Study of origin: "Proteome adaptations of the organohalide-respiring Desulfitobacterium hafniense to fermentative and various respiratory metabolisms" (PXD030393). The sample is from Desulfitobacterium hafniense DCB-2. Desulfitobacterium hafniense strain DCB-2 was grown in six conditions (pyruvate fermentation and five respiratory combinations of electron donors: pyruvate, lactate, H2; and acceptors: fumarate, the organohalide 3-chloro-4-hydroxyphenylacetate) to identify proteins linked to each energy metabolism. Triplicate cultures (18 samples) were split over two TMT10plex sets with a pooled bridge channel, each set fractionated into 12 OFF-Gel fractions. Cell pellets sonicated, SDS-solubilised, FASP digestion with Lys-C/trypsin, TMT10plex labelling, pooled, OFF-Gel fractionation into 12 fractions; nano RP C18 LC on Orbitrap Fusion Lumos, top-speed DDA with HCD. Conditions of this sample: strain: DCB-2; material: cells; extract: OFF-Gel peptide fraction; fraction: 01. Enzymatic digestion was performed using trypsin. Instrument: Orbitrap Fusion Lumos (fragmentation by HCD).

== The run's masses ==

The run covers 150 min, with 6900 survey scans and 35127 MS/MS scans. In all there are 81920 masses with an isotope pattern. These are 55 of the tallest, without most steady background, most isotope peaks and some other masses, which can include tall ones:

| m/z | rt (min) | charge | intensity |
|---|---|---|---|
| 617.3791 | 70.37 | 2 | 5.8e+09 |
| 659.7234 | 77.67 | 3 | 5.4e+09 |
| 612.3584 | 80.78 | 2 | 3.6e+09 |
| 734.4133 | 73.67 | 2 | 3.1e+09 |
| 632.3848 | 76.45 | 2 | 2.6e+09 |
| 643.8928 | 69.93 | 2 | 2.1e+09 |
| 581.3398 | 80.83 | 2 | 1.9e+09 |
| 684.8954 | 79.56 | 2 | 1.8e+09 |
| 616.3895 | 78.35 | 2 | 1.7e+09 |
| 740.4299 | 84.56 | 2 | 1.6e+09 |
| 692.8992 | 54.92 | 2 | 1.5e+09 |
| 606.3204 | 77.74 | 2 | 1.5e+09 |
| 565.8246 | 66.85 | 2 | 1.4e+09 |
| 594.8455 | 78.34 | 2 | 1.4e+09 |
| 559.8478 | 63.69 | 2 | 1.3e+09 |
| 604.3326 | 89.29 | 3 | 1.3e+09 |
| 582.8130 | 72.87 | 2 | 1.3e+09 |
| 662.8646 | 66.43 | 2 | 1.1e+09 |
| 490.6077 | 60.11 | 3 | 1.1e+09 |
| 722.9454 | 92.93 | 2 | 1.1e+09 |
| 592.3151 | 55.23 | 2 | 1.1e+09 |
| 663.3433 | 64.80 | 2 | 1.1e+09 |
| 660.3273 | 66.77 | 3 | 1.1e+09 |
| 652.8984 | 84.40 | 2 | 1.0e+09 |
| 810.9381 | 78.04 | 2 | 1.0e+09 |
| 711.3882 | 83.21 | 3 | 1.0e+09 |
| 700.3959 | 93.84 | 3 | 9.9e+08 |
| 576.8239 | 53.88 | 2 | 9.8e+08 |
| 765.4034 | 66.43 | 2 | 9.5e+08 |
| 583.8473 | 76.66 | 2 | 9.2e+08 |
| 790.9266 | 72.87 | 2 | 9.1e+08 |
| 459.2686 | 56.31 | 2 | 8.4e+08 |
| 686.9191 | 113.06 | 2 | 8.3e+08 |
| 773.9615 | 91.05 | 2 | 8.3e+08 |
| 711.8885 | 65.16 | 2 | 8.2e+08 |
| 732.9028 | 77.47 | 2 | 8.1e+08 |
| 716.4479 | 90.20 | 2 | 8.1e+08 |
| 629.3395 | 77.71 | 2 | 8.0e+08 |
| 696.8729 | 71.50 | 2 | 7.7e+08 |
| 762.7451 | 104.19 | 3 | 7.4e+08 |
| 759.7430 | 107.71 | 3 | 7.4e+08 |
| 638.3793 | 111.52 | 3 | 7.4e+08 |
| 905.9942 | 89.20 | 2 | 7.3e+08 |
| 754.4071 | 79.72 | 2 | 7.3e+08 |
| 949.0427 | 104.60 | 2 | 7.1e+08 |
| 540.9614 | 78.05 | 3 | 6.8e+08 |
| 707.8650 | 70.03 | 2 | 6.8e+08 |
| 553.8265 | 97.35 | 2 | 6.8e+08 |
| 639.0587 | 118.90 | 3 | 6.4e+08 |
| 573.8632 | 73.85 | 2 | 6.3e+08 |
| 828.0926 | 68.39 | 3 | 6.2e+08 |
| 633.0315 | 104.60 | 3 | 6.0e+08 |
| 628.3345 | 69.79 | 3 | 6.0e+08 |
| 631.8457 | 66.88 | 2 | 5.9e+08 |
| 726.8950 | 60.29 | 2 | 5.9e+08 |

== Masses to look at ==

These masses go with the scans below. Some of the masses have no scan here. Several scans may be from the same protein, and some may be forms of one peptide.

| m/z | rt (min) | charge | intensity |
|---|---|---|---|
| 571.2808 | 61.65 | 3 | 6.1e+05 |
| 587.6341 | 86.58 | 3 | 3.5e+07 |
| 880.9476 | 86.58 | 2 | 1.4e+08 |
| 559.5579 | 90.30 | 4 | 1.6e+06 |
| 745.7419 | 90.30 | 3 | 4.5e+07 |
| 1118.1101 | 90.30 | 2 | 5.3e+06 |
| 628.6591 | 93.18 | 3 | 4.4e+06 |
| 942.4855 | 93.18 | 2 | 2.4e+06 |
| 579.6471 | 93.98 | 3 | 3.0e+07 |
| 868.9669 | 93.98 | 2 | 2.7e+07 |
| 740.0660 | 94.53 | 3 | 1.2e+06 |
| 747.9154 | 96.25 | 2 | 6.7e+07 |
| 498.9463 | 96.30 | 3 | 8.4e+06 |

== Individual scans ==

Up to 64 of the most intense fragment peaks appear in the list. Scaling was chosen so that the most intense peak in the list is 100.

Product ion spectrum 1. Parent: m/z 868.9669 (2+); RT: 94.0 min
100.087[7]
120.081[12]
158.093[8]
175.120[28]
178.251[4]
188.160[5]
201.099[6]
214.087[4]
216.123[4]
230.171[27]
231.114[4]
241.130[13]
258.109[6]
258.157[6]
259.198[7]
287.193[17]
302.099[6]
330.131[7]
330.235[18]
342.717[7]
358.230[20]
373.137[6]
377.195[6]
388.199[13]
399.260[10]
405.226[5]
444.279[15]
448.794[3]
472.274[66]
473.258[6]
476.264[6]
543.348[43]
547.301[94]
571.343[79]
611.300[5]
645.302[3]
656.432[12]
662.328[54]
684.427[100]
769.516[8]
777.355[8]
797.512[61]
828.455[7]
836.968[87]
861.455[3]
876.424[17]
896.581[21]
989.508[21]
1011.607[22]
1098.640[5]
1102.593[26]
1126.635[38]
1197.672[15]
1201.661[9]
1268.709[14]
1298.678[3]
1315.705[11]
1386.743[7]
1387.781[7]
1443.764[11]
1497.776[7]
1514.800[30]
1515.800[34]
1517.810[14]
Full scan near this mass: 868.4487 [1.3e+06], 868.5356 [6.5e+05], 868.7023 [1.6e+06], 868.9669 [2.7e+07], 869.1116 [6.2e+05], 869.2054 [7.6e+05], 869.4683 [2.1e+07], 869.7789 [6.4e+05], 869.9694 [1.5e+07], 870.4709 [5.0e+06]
Peak identities: [(175.120, "y_1 +R"), (611.300, "y_5"), (287.193, "b_1 +(+229.16)-G"), (358.230, "b_2 +A"), (472.274, "b_3 +N"), (571.343, "b_4 +V"), (684.427, "b_5 +L"), (797.512, "b_6 +I"), (896.581, "b_7 +V"), (1011.607, "b_8 +D"), (1126.635, "b_9 +D"), (1197.672, "b_10 +A"), (1268.709, "b_11 +A"), (158.093, "y_1-NH3"), (258.157, "y_2-CH4SO"), (405.226, "y_3-CH4SO"), (476.264, "y_4-CH4SO"), (547.301, "y_5-CH4SO"), (662.328, "y_6-CH4SO"), (777.355, "y_7-CH4SO"), (876.424, "y_8-CH4SO"), (989.508, "y_9-CH4SO"), (1102.593, "y_10-CH4SO"), (1201.661, "y_11-CH4SO"), (1315.705, "y_12-CH4SO"), (1386.743, "y_13-CH4SO"), (259.198, "a_1"), (330.235, "a_2"), (444.279, "a_3"), (543.348, "a_4"), (656.432, "a_5"), (769.516, "a_6"), (1098.640, "a_9"), (836.968, "p-CH4SO 2+"), (258.109, "internal DAA"), (302.099, "internal DDA"), (330.131, "internal VDD"), (373.137, "internal DDAA"), (120.081, "imm. F"), (230.171, "tag ion")]
Ranked matches:
1. (+229.16)-GANVLIVDDAAFM(+15.99)R, high

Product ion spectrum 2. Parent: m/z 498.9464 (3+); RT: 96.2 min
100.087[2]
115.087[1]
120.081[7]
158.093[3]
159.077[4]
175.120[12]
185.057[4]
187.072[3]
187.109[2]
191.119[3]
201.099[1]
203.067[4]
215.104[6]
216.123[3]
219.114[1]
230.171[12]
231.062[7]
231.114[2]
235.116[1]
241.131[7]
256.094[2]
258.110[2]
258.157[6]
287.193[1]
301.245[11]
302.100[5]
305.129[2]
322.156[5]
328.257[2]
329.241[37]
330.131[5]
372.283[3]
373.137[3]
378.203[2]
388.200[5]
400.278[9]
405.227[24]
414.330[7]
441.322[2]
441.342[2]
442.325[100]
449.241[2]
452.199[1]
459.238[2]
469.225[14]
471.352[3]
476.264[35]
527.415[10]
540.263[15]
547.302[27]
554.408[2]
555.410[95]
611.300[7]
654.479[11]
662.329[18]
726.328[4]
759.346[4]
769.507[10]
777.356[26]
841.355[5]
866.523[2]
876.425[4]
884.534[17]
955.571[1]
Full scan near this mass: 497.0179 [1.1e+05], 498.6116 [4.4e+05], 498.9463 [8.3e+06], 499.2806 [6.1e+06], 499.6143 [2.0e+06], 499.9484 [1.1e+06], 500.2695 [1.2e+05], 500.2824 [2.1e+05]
Relative to scan 1, this peptide measures about 242.10 Da lighter. Recurring here: scan 1's y_1 and y_5. Moved by the same mass: scan 1's b_4 to 329.241 (b_1 here), b_5 to 442.325 (b_2 here), b_6 to 555.410 (b_3 here), b_7 to 654.479 (b_4 here), b_8 to 769.507 (b_5 here).
Peak identities: [(175.120, "y_1 +R"), (322.156, "y_2 +M(+15.99)"), (469.225, "y_3 +F"), (235.116, "y_3 2+"), (540.263, "y_4 +A"), (611.300, "y_5 +A"), (726.328, "y_6 +D"), (841.355, "y_7 +D"), (329.241, "b_1 +(+229.16)-V"), (442.325, "b_2 +L"), (555.410, "b_3 +I"), (654.479, "b_4 +V"), (769.507, "b_5 +D"), (884.534, "b_6 +D"), (955.571, "b_7 +A"), (158.093, "y_1-NH3"), (258.157, "y_2-CH4SO"), (305.129, "y_2-NH3"), (405.227, "y_3-CH4SO"), (452.199, "y_3-NH3"), (476.264, "y_4-CH4SO"), (547.302, "y_5-CH4SO"), (662.329, "y_6-CH4SO"), (777.356, "y_7-CH4SO"), (876.425, "y_8-CH4SO"), (866.523, "b_6-H2O"), (301.245, "a_1"), (414.330, "a_2"), (527.415, "a_3"), (159.077, "internal DA-CO"), (187.072, "internal DA"), (187.109, "internal VD-CO"), (191.119, "internal AF-CO"), (203.067, "internal DD-CO"), (215.104, "internal VD"), (219.114, "internal AF"), (231.062, "internal DD"), (258.110, "internal DAA"), (302.100, "internal DDA"), (330.131, "internal VDD"), (373.137, "internal DDAA"), (120.081, "imm. F"), (230.171, "tag ion")]
Ranked matches:
1. (+229.16)-VLIVDDAAFM(+15.99)R, high

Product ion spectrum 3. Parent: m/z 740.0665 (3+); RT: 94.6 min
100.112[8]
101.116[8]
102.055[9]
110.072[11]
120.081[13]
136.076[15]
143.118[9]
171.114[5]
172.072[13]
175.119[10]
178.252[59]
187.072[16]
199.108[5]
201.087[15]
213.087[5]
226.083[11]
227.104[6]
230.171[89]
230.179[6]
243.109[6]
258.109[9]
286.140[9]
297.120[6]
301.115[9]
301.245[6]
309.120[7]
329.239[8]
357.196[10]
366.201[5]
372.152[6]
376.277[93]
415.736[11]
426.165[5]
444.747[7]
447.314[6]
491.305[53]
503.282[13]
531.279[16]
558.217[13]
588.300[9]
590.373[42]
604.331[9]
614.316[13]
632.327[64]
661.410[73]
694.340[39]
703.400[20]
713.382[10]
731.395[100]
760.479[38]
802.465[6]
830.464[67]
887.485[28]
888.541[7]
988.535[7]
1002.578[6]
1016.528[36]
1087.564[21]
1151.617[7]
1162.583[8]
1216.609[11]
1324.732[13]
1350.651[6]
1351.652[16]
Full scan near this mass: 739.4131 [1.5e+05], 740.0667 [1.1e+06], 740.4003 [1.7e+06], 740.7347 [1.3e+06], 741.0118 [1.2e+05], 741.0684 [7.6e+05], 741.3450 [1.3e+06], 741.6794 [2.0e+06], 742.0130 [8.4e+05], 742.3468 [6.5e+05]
Peak identities: [(376.277, "y_1 +K(+229.16)"), (491.305, "y_2 +D"), (590.373, "y_3 +V"), (661.410, "y_4 +A"), (760.479, "y_5 +V"), (888.541, "y_7 +GA"), (1002.578, "y_8 +N"), (531.279, "b_3 +(+229.16)-N(-17.03)GF"), (632.327, "b_4 +T"), (731.395, "b_5 +V"), (830.464, "b_6 +V"), (887.485, "b_7 +G"), (1016.528, "b_8 +E"), (1087.564, "b_9 +A"), (1216.609, "b_10 +E"), (366.201, "b_2-H2O"), (614.316, "b_4-H2O"), (713.382, "b_5-H2O"), (503.282, "a_3"), (604.331, "a_4"), (703.400, "a_5"), (802.465, "a_6"), (988.535, "a_8"), (143.118, "internal AV-CO"), (171.114, "internal AV"), (172.072, "internal NG"), (187.072, "internal GE"), (201.087, "internal EA"), (243.109, "internal NGA"), (258.109, "internal GEA"), (286.140, "internal VGE"), (301.115, "internal ENG"), (372.152, "internal AENG"), (102.055, "imm. E"), (120.081, "imm. F"), (230.171, "tag ion")]
Ranked matches:
1. (+229.16)-N(-17.03)GFTVVGEAENGAVAVDK(+229.16), medium

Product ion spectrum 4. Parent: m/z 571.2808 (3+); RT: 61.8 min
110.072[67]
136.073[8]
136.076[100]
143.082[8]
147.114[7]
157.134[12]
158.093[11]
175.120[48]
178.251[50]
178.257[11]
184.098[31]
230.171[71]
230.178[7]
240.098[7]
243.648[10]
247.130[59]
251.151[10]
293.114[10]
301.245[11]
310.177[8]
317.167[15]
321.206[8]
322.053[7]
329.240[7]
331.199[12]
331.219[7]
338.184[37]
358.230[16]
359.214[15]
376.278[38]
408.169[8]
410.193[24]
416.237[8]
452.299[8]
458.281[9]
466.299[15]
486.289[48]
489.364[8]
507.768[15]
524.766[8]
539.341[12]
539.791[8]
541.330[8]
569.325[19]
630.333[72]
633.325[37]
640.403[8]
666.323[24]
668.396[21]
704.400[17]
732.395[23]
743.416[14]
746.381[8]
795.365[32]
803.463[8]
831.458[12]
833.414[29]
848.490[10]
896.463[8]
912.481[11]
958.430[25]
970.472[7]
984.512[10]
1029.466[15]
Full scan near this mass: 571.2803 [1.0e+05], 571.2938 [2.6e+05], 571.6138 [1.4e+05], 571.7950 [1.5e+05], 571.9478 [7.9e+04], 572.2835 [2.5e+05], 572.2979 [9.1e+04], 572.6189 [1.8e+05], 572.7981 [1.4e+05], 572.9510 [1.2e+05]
Peak identities: -
Ranked matches: unidentified

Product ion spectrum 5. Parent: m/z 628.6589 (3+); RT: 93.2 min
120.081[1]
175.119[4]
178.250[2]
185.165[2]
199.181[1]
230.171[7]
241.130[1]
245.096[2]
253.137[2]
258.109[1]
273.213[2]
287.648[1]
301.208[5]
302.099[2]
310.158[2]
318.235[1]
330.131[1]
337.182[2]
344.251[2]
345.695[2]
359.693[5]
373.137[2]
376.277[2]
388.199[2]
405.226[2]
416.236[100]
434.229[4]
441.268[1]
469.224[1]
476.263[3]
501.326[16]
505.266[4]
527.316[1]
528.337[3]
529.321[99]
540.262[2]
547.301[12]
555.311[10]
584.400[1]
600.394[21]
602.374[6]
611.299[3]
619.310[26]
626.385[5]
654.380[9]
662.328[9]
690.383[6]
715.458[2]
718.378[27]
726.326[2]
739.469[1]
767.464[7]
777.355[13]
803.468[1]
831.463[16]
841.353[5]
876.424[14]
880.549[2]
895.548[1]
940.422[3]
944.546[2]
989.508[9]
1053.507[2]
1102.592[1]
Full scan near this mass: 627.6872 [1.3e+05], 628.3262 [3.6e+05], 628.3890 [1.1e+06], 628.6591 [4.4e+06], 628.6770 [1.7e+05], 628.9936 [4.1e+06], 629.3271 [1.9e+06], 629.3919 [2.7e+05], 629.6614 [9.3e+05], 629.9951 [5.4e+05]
Against scan 1, the neutral mass is about 147.04 Da heavier. Recurring here: that scan's y_1 and y_5. Moved by the same mass: scan 1's b_1 to 434.229 (b_2 here), b_2 to 505.266 (b_3 here), b_3 to 619.310 (b_4 here), b_4 to 718.378 (b_5 here), b_5 to 831.463 (b_6 here).
Peak identities: [(175.119, "y_1 +R"), (469.224, "y_3 +FM(+15.99)"), (540.262, "y_4 +A"), (611.299, "y_5 +A"), (726.326, "y_6 +D"), (841.353, "y_7 +D"), (940.422, "y_8 +V"), (1053.507, "y_9 +I"), (434.229, "b_2 +(+229.16)-M(+15.99)G"), (505.266, "b_3 +A"), (619.310, "b_4 +N"), (718.378, "b_5 +V"), (831.463, "b_6 +L"), (944.546, "b_7 +I"), (405.226, "y_3-CH4SO"), (476.263, "y_4-CH4SO"), (547.301, "y_5-CH4SO"), (662.328, "y_6-CH4SO"), (777.355, "y_7-CH4SO"), (876.424, "y_8-CH4SO"), (989.508, "y_9-CH4SO"), (1102.592, "y_10-CH4SO"), (441.268, "b_3-CH4SO"), (555.311, "b_4-CH4SO"), (654.380, "b_5-CH4SO"), (767.464, "b_6-CH4SO"), (880.549, "b_7-CH4SO"), (690.383, "a_5"), (803.468, "a_6"), (120.081, "imm. F"), (230.171, "tag ion")]
Ranked matches:
1. (+229.16)-M(+15.99)GANVLIVDDAAFM(+15.99)R, high

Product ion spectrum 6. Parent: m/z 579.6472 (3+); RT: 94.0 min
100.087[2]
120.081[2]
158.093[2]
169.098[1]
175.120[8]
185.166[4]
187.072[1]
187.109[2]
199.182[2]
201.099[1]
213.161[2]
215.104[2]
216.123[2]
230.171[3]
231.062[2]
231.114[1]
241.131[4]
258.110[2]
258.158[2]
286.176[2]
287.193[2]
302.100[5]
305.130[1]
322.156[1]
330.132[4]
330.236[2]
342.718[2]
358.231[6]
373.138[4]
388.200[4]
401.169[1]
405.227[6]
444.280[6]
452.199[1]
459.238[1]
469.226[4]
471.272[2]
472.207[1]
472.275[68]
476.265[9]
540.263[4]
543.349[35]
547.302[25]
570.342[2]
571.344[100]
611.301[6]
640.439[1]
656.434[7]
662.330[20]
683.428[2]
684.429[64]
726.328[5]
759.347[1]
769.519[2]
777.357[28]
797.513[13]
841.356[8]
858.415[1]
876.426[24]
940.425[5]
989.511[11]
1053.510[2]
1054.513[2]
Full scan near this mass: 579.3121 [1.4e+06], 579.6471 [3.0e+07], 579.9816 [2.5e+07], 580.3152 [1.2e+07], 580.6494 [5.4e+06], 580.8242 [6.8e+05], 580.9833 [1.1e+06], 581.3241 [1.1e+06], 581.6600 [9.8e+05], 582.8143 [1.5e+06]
The same neutral mass as scan 1, at another charge and at about the same time. The peaks in common include scan 1's b_1, b_2, b_3, b_4, b_5, b_6, y_1 and y_5.
Peak identities: [(175.120, "y_1 +R"), (322.156, "y_2 +M(+15.99)"), (469.226, "y_3 +F"), (540.263, "y_4 +A"), (611.301, "y_5 +A"), (726.328, "y_6 +D"), (841.356, "y_7 +D"), (940.425, "y_8 +V"), (1053.510, "y_9 +I"), (287.193, "b_1 +(+229.16)-G"), (358.231, "b_2 +A"), (472.275, "b_3 +N"), (571.344, "b_4 +V"), (684.429, "b_5 +L"), (797.513, "b_6 +I"), (158.093, "y_1-NH3"), (258.158, "y_2-CH4SO"), (305.130, "y_2-NH3"), (405.227, "y_3-CH4SO"), (452.199, "y_3-NH3"), (476.265, "y_4-CH4SO"), (547.302, "y_5-CH4SO"), (662.330, "y_6-CH4SO"), (777.357, "y_7-CH4SO"), (876.426, "y_8-CH4SO"), (989.511, "y_9-CH4SO"), (330.236, "a_2"), (444.280, "a_3"), (543.349, "a_4"), (656.434, "a_5"), (769.519, "a_6"), (185.166, "internal VL-CO"), (187.072, "internal DA"), (187.109, "internal VD-CO"), (213.161, "internal VL"), (215.104, "internal VD"), (231.062, "internal DD"), (258.110, "internal DAA"), (302.100, "internal DDA"), (330.132, "internal VDD"), (373.138, "internal DDAA"), (401.169, "internal VDDA"), (120.081, "imm. F"), (230.171, "tag ion"), (1054.513, "y_9 13C")]
Ranked matches:
1. (+229.16)-GANVLIVDDAAFM(+15.99)R, high

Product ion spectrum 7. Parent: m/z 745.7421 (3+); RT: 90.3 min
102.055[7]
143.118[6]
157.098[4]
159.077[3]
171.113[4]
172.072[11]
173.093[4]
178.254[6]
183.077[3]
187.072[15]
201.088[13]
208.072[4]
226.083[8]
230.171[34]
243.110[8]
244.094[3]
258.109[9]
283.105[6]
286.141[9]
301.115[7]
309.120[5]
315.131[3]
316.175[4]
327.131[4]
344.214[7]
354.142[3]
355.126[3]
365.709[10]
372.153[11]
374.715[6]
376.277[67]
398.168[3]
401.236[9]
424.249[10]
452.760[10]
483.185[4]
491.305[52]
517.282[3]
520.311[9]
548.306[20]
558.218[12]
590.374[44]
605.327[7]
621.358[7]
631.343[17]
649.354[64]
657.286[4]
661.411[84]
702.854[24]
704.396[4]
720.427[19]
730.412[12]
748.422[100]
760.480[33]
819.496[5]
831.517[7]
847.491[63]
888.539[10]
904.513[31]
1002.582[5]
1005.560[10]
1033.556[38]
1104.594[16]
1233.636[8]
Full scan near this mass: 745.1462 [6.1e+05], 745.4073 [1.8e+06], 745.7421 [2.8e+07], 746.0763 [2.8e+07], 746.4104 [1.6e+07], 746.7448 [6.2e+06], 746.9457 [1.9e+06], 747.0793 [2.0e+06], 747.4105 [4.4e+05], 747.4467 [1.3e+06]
Peak identities: [(376.277, "y_1 +K(+229.16)"), (491.305, "y_2 +D"), (590.374, "y_3 +V"), (661.411, "y_4 +A"), (760.480, "y_5 +V"), (831.517, "y_6 +A"), (888.539, "y_7 +G"), (1002.582, "y_8 +N"), (344.214, "b_1 +(+229.16)-N"), (401.236, "b_2 +G"), (548.306, "b_3 +F"), (649.354, "b_4 +T"), (748.422, "b_5 +V"), (847.491, "b_6 +V"), (904.513, "b_7 +G"), (1033.556, "b_8 +E"), (1104.594, "b_9 +A"), (1233.636, "b_10 +E"), (631.343, "b_4-H2O"), (730.412, "b_5-H2O"), (520.311, "a_3"), (621.358, "a_4"), (720.427, "a_5"), (819.496, "a_6"), (1005.560, "a_8"), (143.118, "internal AV-CO"), (157.098, "internal VG"), (159.077, "internal GE-CO"), (171.113, "internal AV"), (172.072, "internal NG"), (173.093, "internal EA-CO"), (183.077, "internal EA-H2O"), (187.072, "internal GE"), (201.088, "internal EA"), (226.083, "internal EN-H2O"), (243.110, "internal NGA"), (244.094, "internal EN"), (258.109, "internal GEA"), (283.105, "internal ENG-H2O"), (286.141, "internal VGE"), (301.115, "internal ENG"), (315.131, "internal AEN"), (372.153, "internal AENG"), (102.055, "imm. E"), (230.171, "tag ion")]
Ranked matches:
1. (+229.16)-NGFTVVGEAENGAVAVDK(+229.16), high

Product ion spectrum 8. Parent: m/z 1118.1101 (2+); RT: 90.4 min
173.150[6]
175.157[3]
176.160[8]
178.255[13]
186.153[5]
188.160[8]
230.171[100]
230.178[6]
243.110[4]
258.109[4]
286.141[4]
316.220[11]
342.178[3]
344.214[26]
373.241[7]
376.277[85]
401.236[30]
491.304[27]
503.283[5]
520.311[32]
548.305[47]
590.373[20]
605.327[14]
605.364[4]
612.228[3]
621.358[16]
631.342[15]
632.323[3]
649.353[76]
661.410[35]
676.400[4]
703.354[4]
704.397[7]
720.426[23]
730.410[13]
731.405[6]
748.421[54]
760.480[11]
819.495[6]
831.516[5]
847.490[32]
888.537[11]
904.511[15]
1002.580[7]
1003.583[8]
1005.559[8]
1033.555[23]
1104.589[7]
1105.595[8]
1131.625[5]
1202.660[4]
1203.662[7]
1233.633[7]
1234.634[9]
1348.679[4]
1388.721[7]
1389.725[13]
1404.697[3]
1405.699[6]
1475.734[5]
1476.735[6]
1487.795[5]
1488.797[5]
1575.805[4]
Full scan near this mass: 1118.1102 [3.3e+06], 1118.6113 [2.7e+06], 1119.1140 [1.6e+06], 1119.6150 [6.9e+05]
Same neutral mass as scan 7, in a different charge state and at about the same time. The peaks in common include that scan's y_1, y_2, y_3, y_4, y_5, y_6, y_7 and y_8.
Peak identities: [(376.277, "y_1 +K(+229.16)"), (491.304, "y_2 +D"), (590.373, "y_3 +V"), (661.410, "y_4 +A"), (760.480, "y_5 +V"), (831.516, "y_6 +A"), (888.537, "y_7 +G"), (1002.580, "y_8 +N"), (1131.625, "y_9 +E"), (1202.660, "y_10 +A"), (1388.721, "y_12 +GE"), (1487.795, "y_13 +V"), (344.214, "b_1 +(+229.16)-N"), (401.236, "b_2 +G"), (548.305, "b_3 +F"), (649.353, "b_4 +T"), (748.421, "b_5 +V"), (847.490, "b_6 +V"), (904.511, "b_7 +G"), (1033.555, "b_8 +E"), (1104.589, "b_9 +A"), (1233.633, "b_10 +E"), (1404.697, "b_12 +NG"), (1475.734, "b_13 +A"), (631.342, "b_4-H2O"), (632.323, "b_4-NH3"), (730.410, "b_5-H2O"), (316.220, "a_1"), (373.241, "a_2"), (520.311, "a_3"), (621.358, "a_4"), (720.426, "a_5"), (819.495, "a_6"), (1005.559, "a_8"), (243.110, "internal NGA"), (258.109, "internal GEA"), (286.141, "internal VGE"), (342.178, "internal NGAV"), (230.171, "tag ion"), (1003.583, "y_8 13C"), (1105.595, "b_9 13C"), (1234.634, "b_10 13C"), (1476.735, "b_13 13C"), (1488.797, "y_13 13C")]
Ranked matches:
1. (+229.16)-NGFTVVGEAENGAVAVDK(+229.16), high

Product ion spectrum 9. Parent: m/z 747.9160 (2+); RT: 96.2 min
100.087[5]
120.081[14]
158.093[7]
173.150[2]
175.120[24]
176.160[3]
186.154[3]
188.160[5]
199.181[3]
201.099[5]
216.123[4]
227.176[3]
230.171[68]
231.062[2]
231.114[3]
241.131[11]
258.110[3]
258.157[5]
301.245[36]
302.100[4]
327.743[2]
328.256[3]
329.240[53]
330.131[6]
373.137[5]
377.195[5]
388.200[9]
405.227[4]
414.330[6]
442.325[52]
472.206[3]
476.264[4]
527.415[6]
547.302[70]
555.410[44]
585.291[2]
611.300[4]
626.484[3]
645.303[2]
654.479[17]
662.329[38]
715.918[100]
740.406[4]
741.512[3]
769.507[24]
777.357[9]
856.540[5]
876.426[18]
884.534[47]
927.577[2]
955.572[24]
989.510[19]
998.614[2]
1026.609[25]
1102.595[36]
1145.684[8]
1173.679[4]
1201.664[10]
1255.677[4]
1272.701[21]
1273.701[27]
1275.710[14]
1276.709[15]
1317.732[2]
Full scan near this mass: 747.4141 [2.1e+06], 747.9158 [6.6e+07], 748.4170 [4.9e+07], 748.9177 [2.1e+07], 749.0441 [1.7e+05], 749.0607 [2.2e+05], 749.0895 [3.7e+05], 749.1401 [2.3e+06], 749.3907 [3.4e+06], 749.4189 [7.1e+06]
Same neutral mass as scan 2, at another charge and at about the same time. Shared peaks include that scan's b_2, b_3, b_4, b_5, b_6, b_7, y_1 and y_5.
Peak identities: [(175.120, "y_1 +R"), (611.300, "y_5"), (329.240, "b_1 +(+229.16)-V"), (442.325, "b_2 +L"), (555.410, "b_3 +I"), (654.479, "b_4 +V"), (769.507, "b_5 +D"), (884.534, "b_6 +D"), (955.572, "b_7 +A"), (1026.609, "b_8 +A"), (1173.679, "b_9 +F"), (158.093, "y_1-NH3"), (258.157, "y_2-CH4SO"), (405.227, "y_3-CH4SO"), (476.264, "y_4-CH4SO"), (547.302, "y_5-CH4SO"), (662.329, "y_6-CH4SO"), (777.357, "y_7-CH4SO"), (876.426, "y_8-CH4SO"), (989.510, "y_9-CH4SO"), (1102.595, "y_10-CH4SO"), (301.245, "a_1"), (414.330, "a_2"), (527.415, "a_3"), (626.484, "a_4"), (741.512, "a_5"), (856.540, "a_6"), (927.577, "a_7"), (998.614, "a_8"), (1145.684, "a_9"), (715.918, "p-CH4SO 2+"), (258.110, "internal DAA"), (302.100, "internal DDA"), (330.131, "internal VDD"), (373.137, "internal DDAA"), (120.081, "imm. F"), (230.171, "tag ion")]
Ranked matches:
1. (+229.16)-VLIVDDAAFM(+15.99)R, high

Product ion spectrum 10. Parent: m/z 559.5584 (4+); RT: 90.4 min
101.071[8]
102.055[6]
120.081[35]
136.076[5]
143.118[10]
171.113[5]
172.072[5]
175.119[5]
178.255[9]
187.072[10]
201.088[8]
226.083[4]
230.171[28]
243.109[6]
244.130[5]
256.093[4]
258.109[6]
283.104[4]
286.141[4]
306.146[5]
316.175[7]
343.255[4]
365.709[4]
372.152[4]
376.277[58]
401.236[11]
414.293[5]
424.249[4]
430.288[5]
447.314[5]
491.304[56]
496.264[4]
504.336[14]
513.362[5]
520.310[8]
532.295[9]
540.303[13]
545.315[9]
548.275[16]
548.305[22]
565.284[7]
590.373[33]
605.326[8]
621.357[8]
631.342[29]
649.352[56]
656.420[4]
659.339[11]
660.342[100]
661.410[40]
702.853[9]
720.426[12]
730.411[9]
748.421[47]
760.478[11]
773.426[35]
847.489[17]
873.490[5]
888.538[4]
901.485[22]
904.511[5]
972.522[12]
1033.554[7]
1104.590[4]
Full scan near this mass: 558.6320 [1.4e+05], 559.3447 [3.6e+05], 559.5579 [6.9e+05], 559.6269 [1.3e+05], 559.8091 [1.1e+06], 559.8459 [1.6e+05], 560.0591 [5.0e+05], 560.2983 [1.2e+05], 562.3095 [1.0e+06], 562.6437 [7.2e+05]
Same neutral mass as scan 7, in a different charge state and at about the same time. Recurring here: that scan's b_8, b_9, y_1, y_2, y_3, y_4, y_5 and y_7.
Peak identities: [(376.277, "y_1 +K(+229.16)"), (491.304, "y_2 +D"), (590.373, "y_3 +V"), (661.410, "y_4 +A"), (760.478, "y_5 +V"), (888.538, "y_7 +GA"), (401.236, "b_2 +(+229.16)-NG"), (548.305, "b_3 +F"), (649.352, "b_4 +T"), (748.421, "b_5 +V"), (847.489, "b_6 +V"), (904.511, "b_7 +G"), (1033.554, "b_8 +E"), (1104.590, "b_9 +A"), (631.342, "b_4-H2O"), (730.411, "b_5-H2O"), (520.310, "a_3"), (621.357, "a_4"), (720.426, "a_5"), (143.118, "internal AV-CO"), (171.113, "internal AV"), (172.072, "internal NG"), (187.072, "internal GE"), (201.088, "internal EA"), (243.109, "internal NGA"), (258.109, "internal GEA"), (286.141, "internal VGE"), (306.146, "internal GFT"), (372.152, "internal AENG"), (102.055, "imm. E"), (120.081, "imm. F"), (230.171, "tag ion")]
Ranked matches:
1. (+229.16)-NGFTVVGEAENGAVAVDK(+229.16), high

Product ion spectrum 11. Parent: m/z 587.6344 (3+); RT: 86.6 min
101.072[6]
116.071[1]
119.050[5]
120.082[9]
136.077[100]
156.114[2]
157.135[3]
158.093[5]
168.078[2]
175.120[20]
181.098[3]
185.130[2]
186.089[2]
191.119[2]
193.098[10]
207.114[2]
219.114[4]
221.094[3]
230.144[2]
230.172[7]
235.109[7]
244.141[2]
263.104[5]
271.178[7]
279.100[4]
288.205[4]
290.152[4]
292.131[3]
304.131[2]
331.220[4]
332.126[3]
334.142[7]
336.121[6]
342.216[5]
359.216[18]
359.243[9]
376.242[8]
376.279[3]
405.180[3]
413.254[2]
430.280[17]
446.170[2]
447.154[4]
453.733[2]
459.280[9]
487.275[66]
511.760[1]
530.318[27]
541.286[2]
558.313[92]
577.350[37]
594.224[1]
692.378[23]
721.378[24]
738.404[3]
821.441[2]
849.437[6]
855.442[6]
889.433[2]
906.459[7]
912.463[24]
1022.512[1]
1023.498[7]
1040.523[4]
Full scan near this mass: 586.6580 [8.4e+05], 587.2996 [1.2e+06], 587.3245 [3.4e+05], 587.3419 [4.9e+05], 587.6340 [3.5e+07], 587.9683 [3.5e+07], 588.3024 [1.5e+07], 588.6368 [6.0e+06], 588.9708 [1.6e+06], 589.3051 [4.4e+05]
Peak identities: [(175.120, "y_1 +R"), (288.205, "y_2 +L"), (359.243, "y_3 +A"), (430.280, "y_4 +A"), (577.350, "y_5 +F"), (692.378, "y_6 +D"), (855.442, "y_7 +Y"), (912.463, "y_8 +G"), (1040.523, "y_9 +Q"), (359.216, "b_1 +(+229.16)-E"), (487.275, "b_2 +Q"), (558.313, "b_3 +A"), (721.378, "b_4 +Y"), (849.437, "b_5 +Q"), (906.459, "b_6 +G"), (158.093, "y_1-NH3"), (271.178, "y_2-NH3"), (342.216, "y_3-NH3"), (413.254, "y_4-NH3"), (1022.512, "y_9-H2O"), (1023.498, "y_9-NH3"), (511.760, "y_9-H2O 2+"), (541.286, "b_3-NH3"), (889.433, "b_6-NH3"), (331.220, "a_1"), (459.280, "a_2"), (530.318, "a_3"), (821.441, "a_5"), (157.135, "internal AL-CO"), (185.130, "internal AL"), (186.089, "internal QG"), (191.119, "internal FA-CO"), (193.098, "internal GY-CO"), (207.114, "internal AY-CO"), (219.114, "internal FA"), (221.094, "internal GY"), (235.109, "internal AY"), (263.104, "internal DF"), (279.100, "internal YD"), (290.152, "internal FAA"), (292.131, "internal YQ"), (334.142, "internal DFA"), (336.121, "internal GYD"), (405.180, "internal DFAA"), (101.072, "imm. Q"), (120.082, "imm. F"), (136.077, "imm. Y"), (230.172, "tag ion")]
Ranked matches:
1. (+229.16)-EQAYQGYDFAALR, high

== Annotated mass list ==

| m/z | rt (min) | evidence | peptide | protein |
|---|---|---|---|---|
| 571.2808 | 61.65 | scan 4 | no label | - |
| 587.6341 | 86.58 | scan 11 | (+229.16)-EQAYQGYDFAALR | 4Fe-4S ferredoxin-type domain-containing protein (B8G045) |
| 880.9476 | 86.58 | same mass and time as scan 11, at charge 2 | (+229.16)-EQAYQGYDFAALR | 4Fe-4S ferredoxin-type domain-containing protein (B8G045) |
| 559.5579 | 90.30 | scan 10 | (+229.16)-NGFTVVGEAENGAVAVDK(+229.16) | Stage 0 sporulation protein A homolog (B8FTQ6) |
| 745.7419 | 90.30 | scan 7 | (+229.16)-NGFTVVGEAENGAVAVDK(+229.16) | Stage 0 sporulation protein A homolog (B8FTQ6) |
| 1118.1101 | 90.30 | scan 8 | (+229.16)-NGFTVVGEAENGAVAVDK(+229.16) | Stage 0 sporulation protein A homolog (B8FTQ6) |
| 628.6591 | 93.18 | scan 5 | (+229.16)-M(+15.99)GANVLIVDDAAFM(+15.99)R | Stage 0 sporulation protein A homolog (B8FTQ6) |
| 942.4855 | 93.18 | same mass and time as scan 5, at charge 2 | (+229.16)-M(+15.99)GANVLIVDDAAFM(+15.99)R | Stage 0 sporulation protein A homolog (B8FTQ6) |
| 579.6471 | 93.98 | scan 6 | (+229.16)-GANVLIVDDAAFM(+15.99)R | Stage 0 sporulation protein A homolog (B8FTQ6) |
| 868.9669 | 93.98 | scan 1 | (+229.16)-GANVLIVDDAAFM(+15.99)R | Stage 0 sporulation protein A homolog (B8FTQ6) |
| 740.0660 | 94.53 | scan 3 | (+229.16)-N(-17.03)GFTVVGEAENGAVAVDK(+229.16) (uncertain) | Stage 0 sporulation protein A homolog (B8FTQ6), if the peptide is right |
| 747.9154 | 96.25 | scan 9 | (+229.16)-VLIVDDAAFM(+15.99)R | Stage 0 sporulation protein A homolog (B8FTQ6) |
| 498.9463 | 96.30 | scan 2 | (+229.16)-VLIVDDAAFM(+15.99)R | Stage 0 sporulation protein A homolog (B8FTQ6) |

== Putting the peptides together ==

- Scans 1, 2, 5, 6, 7, 8, 9 and 10: 4 peptides of Stage 0 sporulation protein A homolog (Dhaf_4140, B8FTQ6). These scans cover residues 1-15 and 25-42 of its 120 residues. Scan 3 may belong here too.